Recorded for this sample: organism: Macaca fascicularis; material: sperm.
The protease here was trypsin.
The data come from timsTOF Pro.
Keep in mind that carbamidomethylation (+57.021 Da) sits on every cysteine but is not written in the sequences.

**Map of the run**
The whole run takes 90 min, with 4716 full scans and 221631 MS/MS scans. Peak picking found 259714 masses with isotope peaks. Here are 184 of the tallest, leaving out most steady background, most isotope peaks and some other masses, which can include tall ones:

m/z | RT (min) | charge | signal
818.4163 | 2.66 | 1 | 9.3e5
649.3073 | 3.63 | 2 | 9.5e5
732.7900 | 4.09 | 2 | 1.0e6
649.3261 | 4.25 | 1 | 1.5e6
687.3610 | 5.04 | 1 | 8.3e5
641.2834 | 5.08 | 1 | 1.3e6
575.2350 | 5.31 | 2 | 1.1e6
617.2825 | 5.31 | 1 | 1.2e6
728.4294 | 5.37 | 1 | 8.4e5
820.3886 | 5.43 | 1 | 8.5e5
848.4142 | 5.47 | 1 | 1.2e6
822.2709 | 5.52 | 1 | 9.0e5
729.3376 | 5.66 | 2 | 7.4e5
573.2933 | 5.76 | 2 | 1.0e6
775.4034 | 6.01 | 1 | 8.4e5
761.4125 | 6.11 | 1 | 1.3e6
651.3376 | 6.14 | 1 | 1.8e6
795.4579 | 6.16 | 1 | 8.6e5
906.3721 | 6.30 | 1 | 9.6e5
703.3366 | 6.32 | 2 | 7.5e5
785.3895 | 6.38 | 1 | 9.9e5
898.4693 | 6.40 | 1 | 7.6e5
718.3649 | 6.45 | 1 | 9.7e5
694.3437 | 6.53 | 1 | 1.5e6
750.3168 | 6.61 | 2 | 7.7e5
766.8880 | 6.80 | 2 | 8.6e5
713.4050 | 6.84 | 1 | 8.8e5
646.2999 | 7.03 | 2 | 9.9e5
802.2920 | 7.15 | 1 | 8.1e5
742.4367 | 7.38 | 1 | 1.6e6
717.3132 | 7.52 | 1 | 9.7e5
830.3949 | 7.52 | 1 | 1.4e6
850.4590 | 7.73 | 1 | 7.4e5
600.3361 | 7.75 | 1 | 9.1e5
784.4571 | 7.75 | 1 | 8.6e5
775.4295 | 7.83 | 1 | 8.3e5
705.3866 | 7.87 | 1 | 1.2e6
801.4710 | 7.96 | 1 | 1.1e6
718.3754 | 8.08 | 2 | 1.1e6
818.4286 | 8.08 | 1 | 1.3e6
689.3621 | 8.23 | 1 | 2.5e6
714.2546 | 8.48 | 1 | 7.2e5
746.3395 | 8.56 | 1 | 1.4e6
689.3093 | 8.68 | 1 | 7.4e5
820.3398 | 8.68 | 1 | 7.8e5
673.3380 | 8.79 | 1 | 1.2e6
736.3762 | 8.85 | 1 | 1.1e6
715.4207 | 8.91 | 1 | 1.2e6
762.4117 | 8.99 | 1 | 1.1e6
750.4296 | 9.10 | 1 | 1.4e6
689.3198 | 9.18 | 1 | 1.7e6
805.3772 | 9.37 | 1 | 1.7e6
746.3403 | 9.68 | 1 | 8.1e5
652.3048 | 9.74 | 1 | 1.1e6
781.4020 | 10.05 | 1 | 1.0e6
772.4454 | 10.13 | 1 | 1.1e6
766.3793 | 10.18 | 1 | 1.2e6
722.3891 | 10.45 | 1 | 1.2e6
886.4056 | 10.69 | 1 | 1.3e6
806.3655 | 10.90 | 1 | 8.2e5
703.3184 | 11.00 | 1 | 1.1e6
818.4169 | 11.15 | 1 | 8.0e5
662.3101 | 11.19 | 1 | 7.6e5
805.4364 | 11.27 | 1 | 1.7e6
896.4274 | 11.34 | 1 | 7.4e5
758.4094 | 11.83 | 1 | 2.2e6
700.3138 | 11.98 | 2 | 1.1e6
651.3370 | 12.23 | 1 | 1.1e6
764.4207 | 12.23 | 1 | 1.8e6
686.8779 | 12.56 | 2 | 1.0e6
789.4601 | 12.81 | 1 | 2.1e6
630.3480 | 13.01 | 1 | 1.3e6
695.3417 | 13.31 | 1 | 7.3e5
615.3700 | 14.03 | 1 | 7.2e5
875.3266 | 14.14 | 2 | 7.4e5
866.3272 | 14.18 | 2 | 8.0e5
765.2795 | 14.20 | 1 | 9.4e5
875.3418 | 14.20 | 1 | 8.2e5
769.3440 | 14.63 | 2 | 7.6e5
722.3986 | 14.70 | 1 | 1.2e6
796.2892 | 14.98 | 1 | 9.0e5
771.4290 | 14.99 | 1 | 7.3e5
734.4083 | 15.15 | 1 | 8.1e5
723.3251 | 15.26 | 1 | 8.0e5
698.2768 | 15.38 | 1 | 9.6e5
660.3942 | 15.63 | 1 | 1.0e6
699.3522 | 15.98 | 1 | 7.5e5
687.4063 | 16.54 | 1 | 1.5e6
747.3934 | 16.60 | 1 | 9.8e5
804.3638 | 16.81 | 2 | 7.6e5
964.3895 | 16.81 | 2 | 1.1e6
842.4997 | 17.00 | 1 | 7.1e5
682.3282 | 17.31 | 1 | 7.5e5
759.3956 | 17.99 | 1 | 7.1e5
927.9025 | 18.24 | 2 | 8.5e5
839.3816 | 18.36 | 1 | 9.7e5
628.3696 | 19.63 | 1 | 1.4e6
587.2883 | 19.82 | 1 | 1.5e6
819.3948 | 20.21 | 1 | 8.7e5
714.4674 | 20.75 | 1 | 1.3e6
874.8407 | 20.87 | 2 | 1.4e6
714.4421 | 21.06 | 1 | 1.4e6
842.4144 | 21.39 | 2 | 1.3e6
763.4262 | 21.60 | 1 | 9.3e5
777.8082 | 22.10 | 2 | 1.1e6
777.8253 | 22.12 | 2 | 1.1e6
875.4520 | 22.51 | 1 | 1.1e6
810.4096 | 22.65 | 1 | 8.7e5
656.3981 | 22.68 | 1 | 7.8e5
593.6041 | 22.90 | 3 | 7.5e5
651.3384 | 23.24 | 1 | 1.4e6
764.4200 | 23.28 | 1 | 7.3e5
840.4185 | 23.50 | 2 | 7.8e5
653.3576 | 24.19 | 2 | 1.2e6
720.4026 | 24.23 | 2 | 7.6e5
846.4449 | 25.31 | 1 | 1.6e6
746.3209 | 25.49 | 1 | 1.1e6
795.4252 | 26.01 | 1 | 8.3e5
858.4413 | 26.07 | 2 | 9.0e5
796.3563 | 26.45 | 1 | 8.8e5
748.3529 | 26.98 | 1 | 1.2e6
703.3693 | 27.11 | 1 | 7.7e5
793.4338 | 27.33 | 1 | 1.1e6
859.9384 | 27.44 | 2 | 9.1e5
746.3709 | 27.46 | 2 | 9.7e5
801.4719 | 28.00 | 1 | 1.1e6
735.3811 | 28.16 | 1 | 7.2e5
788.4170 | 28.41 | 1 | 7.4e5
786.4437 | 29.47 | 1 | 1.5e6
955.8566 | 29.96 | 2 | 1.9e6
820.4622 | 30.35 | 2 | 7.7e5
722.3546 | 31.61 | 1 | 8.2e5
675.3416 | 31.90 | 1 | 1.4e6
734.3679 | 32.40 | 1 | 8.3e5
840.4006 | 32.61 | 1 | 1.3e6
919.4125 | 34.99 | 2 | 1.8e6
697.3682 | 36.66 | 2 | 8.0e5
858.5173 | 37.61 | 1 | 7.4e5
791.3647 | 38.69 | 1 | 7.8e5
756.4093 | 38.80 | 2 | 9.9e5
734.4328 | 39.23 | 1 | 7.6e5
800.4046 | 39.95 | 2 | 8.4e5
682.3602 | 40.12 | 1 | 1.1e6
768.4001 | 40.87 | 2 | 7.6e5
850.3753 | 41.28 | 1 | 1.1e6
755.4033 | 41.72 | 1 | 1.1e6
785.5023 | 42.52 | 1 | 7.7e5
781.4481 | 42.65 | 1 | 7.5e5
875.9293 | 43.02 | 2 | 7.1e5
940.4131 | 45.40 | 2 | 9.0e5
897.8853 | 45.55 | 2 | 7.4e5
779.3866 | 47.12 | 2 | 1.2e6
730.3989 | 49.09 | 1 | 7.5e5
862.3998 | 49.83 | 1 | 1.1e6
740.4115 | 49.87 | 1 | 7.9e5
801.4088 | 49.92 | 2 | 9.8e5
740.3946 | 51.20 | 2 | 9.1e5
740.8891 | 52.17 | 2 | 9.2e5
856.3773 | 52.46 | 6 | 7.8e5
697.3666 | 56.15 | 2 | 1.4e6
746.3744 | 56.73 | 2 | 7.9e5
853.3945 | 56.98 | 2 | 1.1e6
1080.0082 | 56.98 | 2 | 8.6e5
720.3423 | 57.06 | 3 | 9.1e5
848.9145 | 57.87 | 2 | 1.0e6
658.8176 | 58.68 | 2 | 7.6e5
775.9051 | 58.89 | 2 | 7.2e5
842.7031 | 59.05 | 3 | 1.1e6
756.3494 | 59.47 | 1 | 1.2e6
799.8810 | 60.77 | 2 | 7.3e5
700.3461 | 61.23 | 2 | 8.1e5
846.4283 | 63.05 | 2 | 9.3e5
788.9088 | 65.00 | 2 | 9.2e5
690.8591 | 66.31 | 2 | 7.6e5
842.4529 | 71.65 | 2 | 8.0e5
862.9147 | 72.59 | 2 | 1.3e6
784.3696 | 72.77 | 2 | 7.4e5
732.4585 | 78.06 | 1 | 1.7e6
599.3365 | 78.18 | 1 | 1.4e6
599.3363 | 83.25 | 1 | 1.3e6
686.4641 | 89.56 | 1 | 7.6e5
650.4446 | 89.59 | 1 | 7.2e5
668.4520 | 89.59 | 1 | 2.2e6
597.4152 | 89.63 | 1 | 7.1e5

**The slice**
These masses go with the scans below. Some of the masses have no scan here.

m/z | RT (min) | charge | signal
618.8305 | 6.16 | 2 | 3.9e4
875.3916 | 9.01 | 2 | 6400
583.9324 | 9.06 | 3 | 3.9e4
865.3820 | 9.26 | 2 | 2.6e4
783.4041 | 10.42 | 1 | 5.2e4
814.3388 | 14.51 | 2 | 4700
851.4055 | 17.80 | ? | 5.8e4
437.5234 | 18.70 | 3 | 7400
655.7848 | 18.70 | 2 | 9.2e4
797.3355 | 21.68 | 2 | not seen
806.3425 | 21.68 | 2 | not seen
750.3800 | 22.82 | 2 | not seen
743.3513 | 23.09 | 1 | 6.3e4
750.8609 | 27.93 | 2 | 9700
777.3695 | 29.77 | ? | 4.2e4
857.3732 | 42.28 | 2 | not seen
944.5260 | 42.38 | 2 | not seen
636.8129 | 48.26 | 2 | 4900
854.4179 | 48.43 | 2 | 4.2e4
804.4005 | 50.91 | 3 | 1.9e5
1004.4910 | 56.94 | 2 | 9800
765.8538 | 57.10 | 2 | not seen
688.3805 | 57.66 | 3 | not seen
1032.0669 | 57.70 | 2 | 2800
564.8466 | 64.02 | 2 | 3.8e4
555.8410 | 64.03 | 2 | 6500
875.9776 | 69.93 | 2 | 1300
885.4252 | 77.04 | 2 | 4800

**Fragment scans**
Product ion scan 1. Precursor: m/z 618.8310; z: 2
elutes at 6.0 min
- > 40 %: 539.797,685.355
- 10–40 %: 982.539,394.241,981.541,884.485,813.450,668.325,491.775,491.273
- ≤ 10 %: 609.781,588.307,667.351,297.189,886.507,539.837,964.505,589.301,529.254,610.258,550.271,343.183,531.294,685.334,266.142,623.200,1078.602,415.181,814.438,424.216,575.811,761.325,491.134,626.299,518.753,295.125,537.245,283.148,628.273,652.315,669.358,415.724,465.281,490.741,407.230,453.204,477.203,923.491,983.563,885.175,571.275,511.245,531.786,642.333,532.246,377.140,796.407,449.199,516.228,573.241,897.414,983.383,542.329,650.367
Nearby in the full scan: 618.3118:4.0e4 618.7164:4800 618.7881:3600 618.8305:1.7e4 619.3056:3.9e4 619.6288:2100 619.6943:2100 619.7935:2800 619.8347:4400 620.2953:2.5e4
Interpreted peaks:
588.307	y5
685.355	y6
343.183	y6++
813.450	y7
407.230	y7++
884.485	y8
981.541	y9
491.273	y9++
1078.602	y10
539.797	y10++
424.216	b5
531.786	b11++
571.275	y5-NH3
667.351	y6-H2O
668.325	y6-NH3
964.505	y9-NH3
531.294	y10-NH3++
297.189	int(PAK)
394.241	int(PPAK)
511.245	int(PPSTQ)
491.775	y9++ iso1
Sequence: SAPPAKPPSTQR
Assignment confidence: 99%

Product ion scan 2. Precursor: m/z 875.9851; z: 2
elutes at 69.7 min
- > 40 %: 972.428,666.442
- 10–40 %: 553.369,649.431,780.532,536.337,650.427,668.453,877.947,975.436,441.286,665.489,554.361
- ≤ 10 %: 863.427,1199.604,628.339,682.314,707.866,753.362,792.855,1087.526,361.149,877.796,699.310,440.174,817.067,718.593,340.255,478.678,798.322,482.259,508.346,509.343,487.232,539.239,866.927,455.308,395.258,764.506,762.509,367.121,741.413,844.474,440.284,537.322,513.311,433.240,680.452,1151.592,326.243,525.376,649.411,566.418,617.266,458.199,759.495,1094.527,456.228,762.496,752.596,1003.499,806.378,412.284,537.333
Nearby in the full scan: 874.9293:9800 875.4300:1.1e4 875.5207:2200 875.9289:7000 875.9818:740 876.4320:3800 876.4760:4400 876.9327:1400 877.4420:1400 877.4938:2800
Interpreted peaks: none made
Sequence: none found

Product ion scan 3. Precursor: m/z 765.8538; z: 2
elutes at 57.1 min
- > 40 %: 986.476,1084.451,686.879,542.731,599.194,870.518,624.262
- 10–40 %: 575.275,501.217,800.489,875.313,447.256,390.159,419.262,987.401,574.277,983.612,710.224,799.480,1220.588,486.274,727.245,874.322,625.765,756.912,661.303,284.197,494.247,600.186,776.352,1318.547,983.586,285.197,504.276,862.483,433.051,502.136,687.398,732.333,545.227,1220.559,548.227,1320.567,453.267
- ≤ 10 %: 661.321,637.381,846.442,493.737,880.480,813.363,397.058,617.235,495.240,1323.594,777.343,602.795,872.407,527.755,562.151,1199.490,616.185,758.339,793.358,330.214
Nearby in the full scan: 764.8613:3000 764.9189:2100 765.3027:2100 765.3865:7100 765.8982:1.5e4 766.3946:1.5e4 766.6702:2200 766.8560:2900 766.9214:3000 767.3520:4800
Interpreted peaks:
502.136	y3
599.194	y4
727.245	y5
874.322	y6
987.401	y7
1084.451	y8
542.731	y8++
624.262	y9++
1318.547	y10
284.197	b3
447.256	b4
501.217	y4-H3PO4
710.224	y5-NH3
986.476	y8-H3PO4
493.737	y8-H3PO4++
575.275	y9-H3PO4++
1220.588	y10-H3PO4
419.262	a4
Sequence: VIAYPLFQPCS[+79.9663]R
Assignment confidence: 99%

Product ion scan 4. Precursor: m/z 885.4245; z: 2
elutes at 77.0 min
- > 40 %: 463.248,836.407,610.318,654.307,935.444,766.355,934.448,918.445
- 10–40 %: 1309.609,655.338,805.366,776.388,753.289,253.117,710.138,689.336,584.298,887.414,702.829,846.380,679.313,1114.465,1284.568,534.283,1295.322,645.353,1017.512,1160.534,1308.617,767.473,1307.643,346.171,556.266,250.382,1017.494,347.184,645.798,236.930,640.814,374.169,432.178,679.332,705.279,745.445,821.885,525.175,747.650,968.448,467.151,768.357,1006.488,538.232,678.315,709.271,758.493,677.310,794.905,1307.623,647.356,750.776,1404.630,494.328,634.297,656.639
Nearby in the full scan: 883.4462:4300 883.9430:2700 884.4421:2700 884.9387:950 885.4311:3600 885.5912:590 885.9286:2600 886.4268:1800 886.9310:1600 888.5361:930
Interpreted peaks:
253.117	y2
463.248	y4
610.318	y5
836.407	y7
679.332	b6
766.355	b7
934.448	b9
1160.534	b11
1307.623	b12
1404.630	b13
374.169	int(PEF)
655.338	int(PEFPLA)
935.444	b9 iso1
1308.617	b12 iso1
Sequence: YILSDSSPAPEFPLAY
Assignment confidence: 85%
Alternatives: anything else - 15%

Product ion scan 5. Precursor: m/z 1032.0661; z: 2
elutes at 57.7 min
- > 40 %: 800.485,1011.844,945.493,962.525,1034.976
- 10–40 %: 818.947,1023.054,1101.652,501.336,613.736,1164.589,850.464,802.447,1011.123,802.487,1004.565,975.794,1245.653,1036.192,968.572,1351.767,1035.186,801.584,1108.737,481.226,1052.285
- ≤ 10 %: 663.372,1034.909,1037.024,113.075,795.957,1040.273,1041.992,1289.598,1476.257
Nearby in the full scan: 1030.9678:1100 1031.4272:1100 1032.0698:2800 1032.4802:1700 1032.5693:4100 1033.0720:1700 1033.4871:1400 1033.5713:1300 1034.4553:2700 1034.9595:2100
Interpreted peaks:
501.336	y5
800.485	y8
1351.767	y13
962.525	b9
1164.589	b11
968.572	y10-H2O
945.493	b9-NH3
1245.653	b12-H2O
1023.054	precursor-H2O++
Sequence: TVNLGLNHLDSVPTTLGALK
Assignment confidence: 90%

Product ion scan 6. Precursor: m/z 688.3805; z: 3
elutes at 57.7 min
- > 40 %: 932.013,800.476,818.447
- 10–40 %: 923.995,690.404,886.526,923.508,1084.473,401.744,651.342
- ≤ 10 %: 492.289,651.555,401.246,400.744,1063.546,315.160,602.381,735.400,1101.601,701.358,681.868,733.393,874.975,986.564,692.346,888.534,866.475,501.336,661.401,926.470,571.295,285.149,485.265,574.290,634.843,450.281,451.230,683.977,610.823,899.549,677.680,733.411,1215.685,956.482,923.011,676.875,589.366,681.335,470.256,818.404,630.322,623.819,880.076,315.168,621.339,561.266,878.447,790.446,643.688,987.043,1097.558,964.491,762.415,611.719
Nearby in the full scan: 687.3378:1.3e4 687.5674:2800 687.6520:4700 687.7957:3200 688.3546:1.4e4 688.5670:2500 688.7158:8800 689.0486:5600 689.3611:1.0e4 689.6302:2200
Interpreted peaks:
501.336	y5
602.381	y6
800.476	y8
400.744	y8++
899.549	y9
450.281	y9++
986.564	y10
1101.601	y11
733.411	y14++
818.447	y16++
874.975	y17++
932.013	y18++
315.168	b3
485.265	b5
866.475	y17-NH3++
923.011	y18-H2O++
923.508	y18-NH3++
574.290	b11-NH3++
623.819	b12-NH3++
470.256	int(PTTLG)
Sequence: TVNLGLNHLDSVPTTLGALK
Assignment confidence: 99%

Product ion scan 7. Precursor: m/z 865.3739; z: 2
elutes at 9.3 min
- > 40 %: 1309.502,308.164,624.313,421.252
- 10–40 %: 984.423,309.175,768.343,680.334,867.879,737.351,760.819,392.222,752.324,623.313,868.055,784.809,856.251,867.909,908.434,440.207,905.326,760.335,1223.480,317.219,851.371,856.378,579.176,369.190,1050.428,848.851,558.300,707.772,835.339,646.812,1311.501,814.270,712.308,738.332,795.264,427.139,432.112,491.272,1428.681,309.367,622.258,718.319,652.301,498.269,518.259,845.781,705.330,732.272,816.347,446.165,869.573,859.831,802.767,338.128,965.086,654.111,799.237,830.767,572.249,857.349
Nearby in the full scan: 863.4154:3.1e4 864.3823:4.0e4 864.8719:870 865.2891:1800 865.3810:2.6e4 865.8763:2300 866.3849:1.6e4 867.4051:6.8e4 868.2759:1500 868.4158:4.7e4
Interpreted peaks:
317.219	y3
1050.428	y10
1309.502	y13
768.343	y15++
421.252	b4
623.313	b6
680.334	b7
737.351	b8
369.190	b8++
984.423	b10
816.347	y8-NH3
1223.480	b12-H2O
856.378	precursor-H2O++
Sequence: GHIISDGGCSCPGDVAK
Assignment confidence: 90%

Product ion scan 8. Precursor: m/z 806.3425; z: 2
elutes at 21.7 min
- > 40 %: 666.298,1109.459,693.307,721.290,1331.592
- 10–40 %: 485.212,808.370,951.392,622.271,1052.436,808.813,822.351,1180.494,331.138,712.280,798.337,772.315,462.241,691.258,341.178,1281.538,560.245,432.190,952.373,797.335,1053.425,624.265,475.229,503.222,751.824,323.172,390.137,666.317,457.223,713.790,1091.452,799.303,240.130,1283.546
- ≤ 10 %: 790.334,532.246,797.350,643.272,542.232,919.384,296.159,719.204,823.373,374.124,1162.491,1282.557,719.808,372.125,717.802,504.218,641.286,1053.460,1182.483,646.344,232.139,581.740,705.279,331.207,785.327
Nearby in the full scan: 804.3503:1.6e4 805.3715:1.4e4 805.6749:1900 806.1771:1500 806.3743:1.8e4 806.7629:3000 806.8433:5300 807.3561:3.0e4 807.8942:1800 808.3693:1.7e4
Interpreted peaks:
232.139	y2
331.207	y3
462.241	y4
622.271	y5
693.307	y6
822.351	y7
951.392	y8
1052.436	y9
1109.459	y10
1180.494	y11
1281.538	y12
641.286	y12++
721.290	y13++
331.138	b3
432.190	b4
503.222	b5
560.245	b6
790.334	b8
919.384	b9
1091.452	y10-H2O
1162.491	y11-H2O
581.740	y11-H2O++
712.280	y13-H2O++
485.212	b5-H2O
542.232	b6-H2O
643.272	b7-H2O
772.315	b8-H2O
475.229	a5
532.246	a6
797.350	precursor-H2O++
390.137	int(CTAG)
Sequence: GICTAGTEEACMVGR
Assignment confidence: 99%

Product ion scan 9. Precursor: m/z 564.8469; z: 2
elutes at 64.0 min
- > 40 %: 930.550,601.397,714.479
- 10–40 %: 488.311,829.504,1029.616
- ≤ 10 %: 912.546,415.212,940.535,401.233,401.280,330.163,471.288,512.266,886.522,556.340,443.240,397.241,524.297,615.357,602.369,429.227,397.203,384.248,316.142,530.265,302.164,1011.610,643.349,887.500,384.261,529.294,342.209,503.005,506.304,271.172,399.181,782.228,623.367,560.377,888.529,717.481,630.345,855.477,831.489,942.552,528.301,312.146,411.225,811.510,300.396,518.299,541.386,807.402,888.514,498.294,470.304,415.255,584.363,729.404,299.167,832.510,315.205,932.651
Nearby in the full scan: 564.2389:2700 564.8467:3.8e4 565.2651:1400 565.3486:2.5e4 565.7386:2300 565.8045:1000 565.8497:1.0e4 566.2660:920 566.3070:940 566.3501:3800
Interpreted peaks:
401.280	y3
488.311	y4
601.397	y5
714.479	y6
829.504	y7
415.255	y7++
930.550	y8
1029.616	y9
415.212	b4
528.301	b5
271.172	y2-NH3
384.261	y3-NH3
470.304	y4-H2O
471.288	y4-NH3
584.363	y5-NH3
912.546	y8-H2O
1011.610	y9-H2O
506.304	y9-H2O++
397.203	b4-H2O
623.367	b6-H2O
556.340	precursor-NH3++
330.163	int(TDL)
429.227	int(VTDL)
Sequence: VVTDLISLIR
Assignment confidence: 99%

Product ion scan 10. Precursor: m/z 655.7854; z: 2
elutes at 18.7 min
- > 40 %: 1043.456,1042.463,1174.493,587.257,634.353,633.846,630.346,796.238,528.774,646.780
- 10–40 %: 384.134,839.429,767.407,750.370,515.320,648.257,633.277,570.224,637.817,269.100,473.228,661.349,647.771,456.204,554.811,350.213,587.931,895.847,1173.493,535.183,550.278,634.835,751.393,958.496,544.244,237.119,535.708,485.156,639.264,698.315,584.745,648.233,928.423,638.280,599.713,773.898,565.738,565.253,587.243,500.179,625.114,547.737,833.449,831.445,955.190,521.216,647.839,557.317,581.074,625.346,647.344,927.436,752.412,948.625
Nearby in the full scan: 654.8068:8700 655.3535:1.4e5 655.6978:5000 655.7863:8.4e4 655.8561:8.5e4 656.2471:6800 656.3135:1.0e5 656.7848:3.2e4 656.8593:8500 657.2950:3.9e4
Interpreted peaks:
515.320	y4
630.346	y5
767.407	y6
927.436	y7
1042.463	y8
1173.493	y9
587.257	y9++
269.100	b2
384.134	b3
796.238	b6
750.370	y6-NH3
646.780	precursor-H2O++
Sequence: HMDCHDLLNR
Assignment confidence: 99%

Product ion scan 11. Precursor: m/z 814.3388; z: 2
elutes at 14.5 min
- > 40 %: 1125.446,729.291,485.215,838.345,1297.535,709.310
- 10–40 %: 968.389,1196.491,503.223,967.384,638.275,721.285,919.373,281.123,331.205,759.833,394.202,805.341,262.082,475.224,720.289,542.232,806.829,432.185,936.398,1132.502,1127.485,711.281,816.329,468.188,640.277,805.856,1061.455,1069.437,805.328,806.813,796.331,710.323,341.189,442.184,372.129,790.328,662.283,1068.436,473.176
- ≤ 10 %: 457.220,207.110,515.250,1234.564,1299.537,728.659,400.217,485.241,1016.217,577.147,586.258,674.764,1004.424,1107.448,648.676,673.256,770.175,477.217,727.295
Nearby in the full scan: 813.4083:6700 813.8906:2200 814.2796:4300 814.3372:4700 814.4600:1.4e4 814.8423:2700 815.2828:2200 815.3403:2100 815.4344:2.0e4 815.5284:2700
Compared with scan 8, the neutral mass is about 15.99 Da heavier. Recurring here: that scan's b4, b5, b8, b9 and y3. Moved by the same mass: scan 8's y5 to 638.275, y6 to 709.310, y7 to 838.345, y8 to 967.384, y9 to 1068.436.
Interpreted peaks:
331.205	y3
638.275	y5
709.310	y6
838.345	y7
967.384	y8
1068.436	y9
1125.446	y10
1196.491	y11
1297.535	y12
729.291	y13++
432.185	b4
503.223	b5
790.328	b8
919.373	b9
1061.455	y10-CH4SO
1107.448	y10-H2O
640.277	y12-H2O++
720.289	y13-H2O++
485.215	b5-H2O
542.232	b6-H2O
805.341	precursor-H2O++
262.082	int(CT)
968.389	y8 iso1
1069.437	y9 iso1
Sequence: GICTAGTEEACM[+15.9949]VGR
Assignment confidence: 99%

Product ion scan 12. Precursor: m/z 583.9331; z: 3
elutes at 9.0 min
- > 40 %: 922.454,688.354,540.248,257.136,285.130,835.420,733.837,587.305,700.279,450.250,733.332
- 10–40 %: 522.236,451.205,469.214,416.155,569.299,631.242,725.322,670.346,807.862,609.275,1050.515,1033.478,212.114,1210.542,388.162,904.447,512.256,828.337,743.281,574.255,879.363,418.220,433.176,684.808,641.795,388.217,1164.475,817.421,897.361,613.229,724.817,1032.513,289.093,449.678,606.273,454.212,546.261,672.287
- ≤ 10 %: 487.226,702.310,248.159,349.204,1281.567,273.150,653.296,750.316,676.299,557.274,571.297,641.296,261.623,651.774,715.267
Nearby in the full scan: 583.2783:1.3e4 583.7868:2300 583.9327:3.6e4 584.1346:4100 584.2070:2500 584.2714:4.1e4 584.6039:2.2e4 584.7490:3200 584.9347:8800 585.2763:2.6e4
Interpreted peaks:
248.159	y2
349.204	y3
450.250	y4
587.305	y5
688.354	y6
835.420	y7
418.220	y7++
922.454	y8
1050.515	y9
1210.542	y10
1281.567	y11
641.296	y11++
684.808	y12++
733.332	y13++
285.130	b2
469.214	b4
540.248	b5
700.279	b6
828.337	b7
569.299	y5-H2O
670.346	y6-H2O
817.421	y7-H2O
904.447	y8-H2O
1032.513	y9-H2O
1033.478	y9-NH3
676.299	y12-NH3++
724.817	y13-NH3++
451.205	b4-H2O
522.236	b5-H2O
261.623	b5-H2O++
897.361	b8-H2O
449.678	b8-NH3++
257.136	a2
512.256	a5
672.287	a6
289.093	int(CQ)
416.155	int(PSAC)
487.226	int(FTHT)
631.242	int(PSACQS)
641.795	y11++ iso1
733.837	y13++ iso1
Sequence: HFPSACQSFTHTTTK
Assignment confidence: 99%

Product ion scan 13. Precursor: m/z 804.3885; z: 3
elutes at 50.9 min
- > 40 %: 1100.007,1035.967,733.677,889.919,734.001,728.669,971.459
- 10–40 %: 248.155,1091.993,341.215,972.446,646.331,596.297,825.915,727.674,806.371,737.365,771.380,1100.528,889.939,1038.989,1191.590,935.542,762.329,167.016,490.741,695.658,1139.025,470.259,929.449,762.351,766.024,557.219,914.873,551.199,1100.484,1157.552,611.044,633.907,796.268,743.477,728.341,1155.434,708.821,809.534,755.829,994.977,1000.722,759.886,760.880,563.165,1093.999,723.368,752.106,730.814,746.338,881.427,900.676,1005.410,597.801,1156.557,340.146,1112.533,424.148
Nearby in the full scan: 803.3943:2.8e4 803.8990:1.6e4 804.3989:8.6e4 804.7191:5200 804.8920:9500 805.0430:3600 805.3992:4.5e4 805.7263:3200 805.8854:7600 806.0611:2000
Interpreted peaks:
1191.590	y10
596.297	y10++
759.886	y13++
889.919	y15++
971.459	y16++
1100.007	y18++
733.677	y18+++
1156.557	y19++
341.215	b3
470.259	b4
1005.410	b8-NH3
771.380	b13-H2O++
424.148	int(YEM)
Sequence: VLQEYEMEVVPNKDFLNDTK
Assignment confidence: 90%

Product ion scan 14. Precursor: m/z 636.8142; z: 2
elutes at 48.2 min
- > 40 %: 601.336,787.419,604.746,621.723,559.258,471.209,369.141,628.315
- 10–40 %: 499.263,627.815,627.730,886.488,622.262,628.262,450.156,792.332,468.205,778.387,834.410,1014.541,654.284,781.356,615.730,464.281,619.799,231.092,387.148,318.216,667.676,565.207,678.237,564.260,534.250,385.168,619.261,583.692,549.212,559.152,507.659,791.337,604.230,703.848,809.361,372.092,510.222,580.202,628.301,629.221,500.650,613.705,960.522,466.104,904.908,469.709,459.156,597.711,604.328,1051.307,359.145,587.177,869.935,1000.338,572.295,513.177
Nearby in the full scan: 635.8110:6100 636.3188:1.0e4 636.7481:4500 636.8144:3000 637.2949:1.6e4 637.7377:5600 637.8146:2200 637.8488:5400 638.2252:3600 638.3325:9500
Interpreted peaks:
464.281	y4
601.336	y5
787.419	y6
886.488	y7
1014.541	y8
572.295	y9++
387.148	b3
809.361	b6
499.263	y8-NH3++
369.141	b3-H2O
468.205	b4-H2O
654.284	b5-H2O
791.337	b6-H2O
792.332	b6-NH3
469.709	b7-H2O++
231.092	a2
781.356	a6
627.815	precursor-H2O++
628.315	precursor-NH3++
471.209	int(WHF)
Sequence: EEQVWHFLGK
Assignment confidence: 99%

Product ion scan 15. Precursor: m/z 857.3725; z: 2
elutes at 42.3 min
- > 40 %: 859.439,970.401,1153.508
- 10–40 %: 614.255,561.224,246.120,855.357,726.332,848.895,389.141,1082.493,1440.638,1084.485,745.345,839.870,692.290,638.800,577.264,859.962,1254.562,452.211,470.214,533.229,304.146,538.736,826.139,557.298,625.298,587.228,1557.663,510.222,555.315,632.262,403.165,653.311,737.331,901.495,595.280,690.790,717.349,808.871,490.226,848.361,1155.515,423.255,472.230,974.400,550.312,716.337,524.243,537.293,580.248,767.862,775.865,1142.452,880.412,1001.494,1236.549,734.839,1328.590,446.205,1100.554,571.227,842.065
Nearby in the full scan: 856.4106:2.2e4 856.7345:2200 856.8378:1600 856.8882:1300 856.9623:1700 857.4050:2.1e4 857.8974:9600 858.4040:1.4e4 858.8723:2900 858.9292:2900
Interpreted peaks:
692.290	y5
855.357	y6
1082.493	y8
1153.508	y9
577.264	y9++
1254.562	y10
1440.638	y12
389.141	b3
561.224	b5
632.262	b6
745.345	b7
533.229	y8-NH3++
1236.549	y10-H2O
614.255	b6-H2O
246.120	a2
717.349	a7
848.361	precursor-H2O++
Sequence: CLDATALNYDLCER
Assignment confidence: 99%

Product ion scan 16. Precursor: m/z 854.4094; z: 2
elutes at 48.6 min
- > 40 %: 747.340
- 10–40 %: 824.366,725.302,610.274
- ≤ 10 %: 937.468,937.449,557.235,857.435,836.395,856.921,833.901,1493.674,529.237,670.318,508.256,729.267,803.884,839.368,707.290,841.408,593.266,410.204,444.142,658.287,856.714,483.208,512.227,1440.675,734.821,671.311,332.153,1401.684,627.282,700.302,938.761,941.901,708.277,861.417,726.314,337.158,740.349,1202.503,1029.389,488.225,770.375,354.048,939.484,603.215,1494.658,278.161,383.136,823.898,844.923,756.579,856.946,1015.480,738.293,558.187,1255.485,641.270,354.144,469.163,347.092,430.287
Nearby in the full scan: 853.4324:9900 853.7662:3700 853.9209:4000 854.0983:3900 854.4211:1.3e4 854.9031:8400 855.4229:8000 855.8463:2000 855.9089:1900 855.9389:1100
Interpreted peaks:
610.274	y5
725.302	y6
824.366	y7
937.449	y8
1493.674	y13
747.340	y13++
803.884	y14++
658.287	b6
707.290	y6-H2O
708.277	y6-NH3
557.235	int(PADCI)
670.318	int(PADCII)
Sequence: TIPADCIIVDSDNFK
Assignment confidence: 99%

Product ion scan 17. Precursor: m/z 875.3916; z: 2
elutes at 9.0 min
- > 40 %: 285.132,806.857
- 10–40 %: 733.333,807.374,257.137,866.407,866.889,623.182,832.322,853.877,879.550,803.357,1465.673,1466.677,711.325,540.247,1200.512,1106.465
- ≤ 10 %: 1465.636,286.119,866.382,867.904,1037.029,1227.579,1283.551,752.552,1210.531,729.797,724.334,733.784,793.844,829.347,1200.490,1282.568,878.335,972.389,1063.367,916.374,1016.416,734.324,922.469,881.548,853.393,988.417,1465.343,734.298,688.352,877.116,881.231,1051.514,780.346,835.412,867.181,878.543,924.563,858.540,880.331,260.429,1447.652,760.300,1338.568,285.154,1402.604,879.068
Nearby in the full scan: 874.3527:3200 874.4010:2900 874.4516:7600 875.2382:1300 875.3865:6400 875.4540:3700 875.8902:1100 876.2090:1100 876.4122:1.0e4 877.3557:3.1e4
The same neutral mass as scan 12, at another charge and at about the same time. The peaks in common include scan 12's b2, b5, y6, y7, y8, y10 and y13++.
Interpreted peaks:
688.352	y6
835.412	y7
922.469	y8
1210.531	y10
1465.673	y13
733.333	y13++
806.857	y14++
285.132	b2
540.247	b5
1447.652	y13-H2O
724.334	y13-H2O++
1283.551	b11-NH3
793.844	b14-NH3++
257.137	a2
866.407	precursor-H2O++
866.889	precursor-NH3++
1466.677	y13 iso1
Sequence: HFPSACQSFTHTTTK
Assignment confidence: 90%

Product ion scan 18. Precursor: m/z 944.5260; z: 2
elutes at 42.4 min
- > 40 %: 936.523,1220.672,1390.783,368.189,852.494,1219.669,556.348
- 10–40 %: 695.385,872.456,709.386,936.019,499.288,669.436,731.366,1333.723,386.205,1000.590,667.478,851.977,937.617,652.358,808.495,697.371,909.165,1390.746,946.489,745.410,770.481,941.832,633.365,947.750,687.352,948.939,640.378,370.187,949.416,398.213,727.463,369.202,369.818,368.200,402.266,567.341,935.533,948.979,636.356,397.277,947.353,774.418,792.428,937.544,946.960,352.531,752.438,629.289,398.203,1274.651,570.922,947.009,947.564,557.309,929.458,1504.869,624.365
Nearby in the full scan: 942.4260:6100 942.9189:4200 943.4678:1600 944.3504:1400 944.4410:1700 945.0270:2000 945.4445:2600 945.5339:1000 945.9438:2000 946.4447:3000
Interpreted peaks:
556.348	y5
669.436	y6
770.481	y7
1219.669	y11
695.385	y13++
808.495	y15++
851.977	y16++
386.205	b4
499.288	b5
368.189	b4-H2O
652.358	b7-NH3
709.386	b8-NH3
872.456	b9-NH3
935.533	precursor-H2O++
936.019	precursor-NH3++
397.277	int(LIGL)
Sequence: NASLIGLGYTQTLRPGVK
Assignment confidence: 70%
Alternatives: anything else - 30%

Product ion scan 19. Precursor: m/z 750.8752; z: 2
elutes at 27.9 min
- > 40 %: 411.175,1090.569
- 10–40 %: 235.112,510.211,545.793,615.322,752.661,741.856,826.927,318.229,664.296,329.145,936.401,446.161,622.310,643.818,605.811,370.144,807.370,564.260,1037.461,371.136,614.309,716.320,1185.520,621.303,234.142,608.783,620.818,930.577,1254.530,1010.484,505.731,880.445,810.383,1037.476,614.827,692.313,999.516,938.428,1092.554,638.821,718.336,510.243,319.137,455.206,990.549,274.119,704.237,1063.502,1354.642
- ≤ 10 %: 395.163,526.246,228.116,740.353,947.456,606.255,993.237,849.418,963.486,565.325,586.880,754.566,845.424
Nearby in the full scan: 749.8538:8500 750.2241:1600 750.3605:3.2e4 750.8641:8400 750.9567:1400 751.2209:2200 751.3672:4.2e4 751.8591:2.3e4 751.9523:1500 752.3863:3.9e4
Interpreted peaks:
565.325	y5
880.445	y8
1090.569	y10
545.793	y10++
614.309	y11++
274.119	b2
411.175	b3
621.303	b5
807.370	b7
936.401	b8
1037.476	b9
1354.642	b12
605.811	y11-NH3++
510.243	b9-H2O++
741.856	precursor-H2O++
526.246	int(PLAN[+0.9840]E)
Sequence: CLHPLAN[+0.9840]ETFVAK
Assignment confidence: 95%

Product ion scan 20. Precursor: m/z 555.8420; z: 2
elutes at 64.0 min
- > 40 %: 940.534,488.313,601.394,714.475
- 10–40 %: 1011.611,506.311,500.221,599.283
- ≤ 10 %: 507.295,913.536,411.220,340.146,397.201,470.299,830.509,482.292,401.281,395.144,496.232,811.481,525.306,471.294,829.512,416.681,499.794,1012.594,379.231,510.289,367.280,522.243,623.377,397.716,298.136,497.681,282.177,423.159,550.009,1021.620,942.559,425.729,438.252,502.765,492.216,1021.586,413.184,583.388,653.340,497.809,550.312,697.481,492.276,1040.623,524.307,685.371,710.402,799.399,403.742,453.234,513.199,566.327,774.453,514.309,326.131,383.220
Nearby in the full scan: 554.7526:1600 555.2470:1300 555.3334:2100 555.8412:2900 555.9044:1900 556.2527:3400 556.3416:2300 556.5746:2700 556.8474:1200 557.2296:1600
Relative to scan 9, this peptide measures about 18.01 Da lighter. The peaks in common include scan 9's y3, y4, y5, y6 and y7. Moved by the same mass: that scan's b4 to 397.201, b5 to 510.289, y9 to 1011.611.
Interpreted peaks:
401.281	y3
488.313	y4
601.394	y5
714.475	y6
829.512	y7
1011.611	y9
506.311	y9++
282.177	b3
397.201	b4
510.289	b5
623.377	b6
710.402	b7
470.299	y4-H2O
471.294	y4-NH3
583.388	y5-H2O
811.481	y7-H2O
497.809	y9-NH3++
492.276	b5-H2O
482.292	a5
298.136	int(VT[-18.0106]D)
411.220	int(VT[-18.0106]DL)
Sequence: VVT[-18.0106]DLISLIR
Assignment confidence: 65%
Alternatives: VVTD[-18.0106]LISLIR - 15%; anything else - 20%
The doubt is over which residue is modified.

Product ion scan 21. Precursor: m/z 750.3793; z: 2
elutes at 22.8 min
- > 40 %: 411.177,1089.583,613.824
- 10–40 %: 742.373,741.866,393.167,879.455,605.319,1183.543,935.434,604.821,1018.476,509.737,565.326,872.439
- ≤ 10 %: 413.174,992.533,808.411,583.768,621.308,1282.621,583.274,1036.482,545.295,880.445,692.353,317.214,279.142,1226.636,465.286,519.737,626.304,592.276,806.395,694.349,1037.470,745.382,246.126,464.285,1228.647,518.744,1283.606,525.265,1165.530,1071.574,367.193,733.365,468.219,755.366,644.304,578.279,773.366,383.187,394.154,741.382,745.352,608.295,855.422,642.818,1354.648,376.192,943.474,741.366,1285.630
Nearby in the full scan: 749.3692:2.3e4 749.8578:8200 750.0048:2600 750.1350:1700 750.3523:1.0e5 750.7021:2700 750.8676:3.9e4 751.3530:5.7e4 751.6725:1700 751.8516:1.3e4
Against scan 19, the neutral mass is about 0.99 Da lighter. Recurring here: that scan's b3, b5 and y5. Shifted by that mass, divided by the ion's charge: scan 19's b7 to 806.395, b9 to 1036.482, y8 to 879.455, y10 to 1089.583, y10++ to 545.295.
Interpreted peaks:
317.214	y3
464.285	y4
565.326	y5
808.411	y7
879.455	y8
992.533	y9
1089.583	y10
545.295	y10++
1226.636	y11
613.824	y11++
411.177	b3
621.308	b5
692.353	b6
806.395	b7
935.434	b8
468.219	b8++
1036.482	b9
518.744	b9++
1183.543	b10
592.276	b10++
1282.621	b11
1071.574	y10-H2O
604.821	y11-H2O++
605.319	y11-NH3++
393.167	b3-H2O
1018.476	b9-H2O
509.737	b9-H2O++
1165.530	b10-H2O
583.274	b10-H2O++
583.768	b10-NH3++
246.126	a2
383.187	a3
741.382	precursor-H2O++
741.866	precursor-NH3++
525.265	int(PLANE)
626.304	int(PLANET)
742.373	precursor-NH3++ iso1
Sequence: CLHPLANETFVAK
Assignment confidence: 99%

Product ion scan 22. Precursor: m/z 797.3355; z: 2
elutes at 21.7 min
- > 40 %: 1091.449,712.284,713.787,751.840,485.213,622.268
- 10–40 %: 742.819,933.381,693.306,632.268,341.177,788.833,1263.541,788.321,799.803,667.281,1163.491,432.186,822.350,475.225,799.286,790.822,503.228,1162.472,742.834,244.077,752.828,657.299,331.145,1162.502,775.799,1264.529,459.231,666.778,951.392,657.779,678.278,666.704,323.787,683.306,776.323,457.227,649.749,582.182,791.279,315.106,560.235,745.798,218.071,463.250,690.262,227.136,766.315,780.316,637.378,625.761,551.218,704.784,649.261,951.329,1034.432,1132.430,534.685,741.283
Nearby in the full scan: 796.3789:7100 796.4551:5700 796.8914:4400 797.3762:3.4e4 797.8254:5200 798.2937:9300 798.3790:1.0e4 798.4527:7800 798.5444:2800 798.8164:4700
Relative to scan 8, the neutral mass is about 18.01 Da lighter. Recurring here: scan 8's b3, b4, b5, b6, y5, y6, y7 and y8. Moved by the same mass, divided by the ion's charge: scan 8's y9 to 1034.432, y10 to 1091.449, y11 to 1162.502, y12 to 1263.541, y12++ to 632.268.
Interpreted peaks:
622.268	y5
693.306	y6
822.350	y7
951.392	y8
1034.432	y9
1091.449	y10
1162.502	y11
1263.541	y12
632.268	y12++
712.284	y13++
331.145	b3
432.186	b4
503.228	b5
560.235	b6
1132.430	b11
933.381	y8-H2O
485.213	b5-H2O
475.225	a5
788.321	precursor-H2O++
788.833	precursor-NH3++
Sequence: GICTAGT[-18.0106]EEACMVGR
Assignment confidence: 55%
Alternatives: GICTAGTE[-18.0106]EACMVGR - 35%
The doubt is over which residue is modified.

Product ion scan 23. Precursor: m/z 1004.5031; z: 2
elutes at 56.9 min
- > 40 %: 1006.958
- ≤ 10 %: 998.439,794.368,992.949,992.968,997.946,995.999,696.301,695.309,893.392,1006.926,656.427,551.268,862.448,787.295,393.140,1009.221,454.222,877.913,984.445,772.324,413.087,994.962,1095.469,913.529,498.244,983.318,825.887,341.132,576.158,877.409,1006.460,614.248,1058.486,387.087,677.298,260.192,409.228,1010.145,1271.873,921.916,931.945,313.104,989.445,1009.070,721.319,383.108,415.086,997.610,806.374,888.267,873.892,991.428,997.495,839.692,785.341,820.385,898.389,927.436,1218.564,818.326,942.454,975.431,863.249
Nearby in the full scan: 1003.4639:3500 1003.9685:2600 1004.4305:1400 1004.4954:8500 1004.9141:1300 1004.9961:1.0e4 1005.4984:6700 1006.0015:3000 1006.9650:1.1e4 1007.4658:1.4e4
Interpreted peaks:
260.192	y2
656.427	y6
913.529	y8
695.309	b7
794.368	b8
1095.469	b10
313.104	b4-H2O
677.298	b7-H2O
995.999	precursor-NH3++
Sequence: TDGGLNHVWDQETPVVLK
Assignment confidence: 50%
Alternatives: anything else - 50%

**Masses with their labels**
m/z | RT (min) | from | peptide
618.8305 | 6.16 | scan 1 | SAPPAKPPSTQR
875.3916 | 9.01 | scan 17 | HFPSACQSFTHTTTK
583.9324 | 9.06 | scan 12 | HFPSACQSFTHTTTK
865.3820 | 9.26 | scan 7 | GHIISDGGCSCPGDVAK
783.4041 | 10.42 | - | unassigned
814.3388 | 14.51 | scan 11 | GICTAGTEEACM[+15.9949]VGR
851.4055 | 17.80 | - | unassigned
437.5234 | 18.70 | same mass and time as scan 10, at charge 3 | HMDCHDLLNR
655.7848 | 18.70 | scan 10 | HMDCHDLLNR
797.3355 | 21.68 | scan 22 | GICTAGT[-18.0106]EEACMVGR (site uncertain)
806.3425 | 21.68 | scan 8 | GICTAGTEEACMVGR
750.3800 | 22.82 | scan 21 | CLHPLANETFVAK
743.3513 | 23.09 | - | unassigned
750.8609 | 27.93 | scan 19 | CLHPLAN[+0.9840]ETFVAK
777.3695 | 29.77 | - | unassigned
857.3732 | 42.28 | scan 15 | CLDATALNYDLCER
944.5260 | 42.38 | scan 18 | NASLIGLGYTQTLRPGVK (uncertain)
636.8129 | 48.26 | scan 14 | EEQVWHFLGK
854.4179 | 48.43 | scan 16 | TIPADCIIVDSDNFK
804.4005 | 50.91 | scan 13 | VLQEYEMEVVPNKDFLNDTK
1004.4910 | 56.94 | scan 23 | TDGGLNHVWDQETPVVLK (only a guess)
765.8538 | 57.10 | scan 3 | VIAYPLFQPCS[+79.9663]R
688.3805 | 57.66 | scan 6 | TVNLGLNHLDSVPTTLGALK
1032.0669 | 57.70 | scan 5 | TVNLGLNHLDSVPTTLGALK
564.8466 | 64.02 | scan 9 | VVTDLISLIR
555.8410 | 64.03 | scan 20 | VVT[-18.0106]DLISLIR (site uncertain)
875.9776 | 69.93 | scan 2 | unassigned
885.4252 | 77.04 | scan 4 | YILSDSSPAPEFPLAY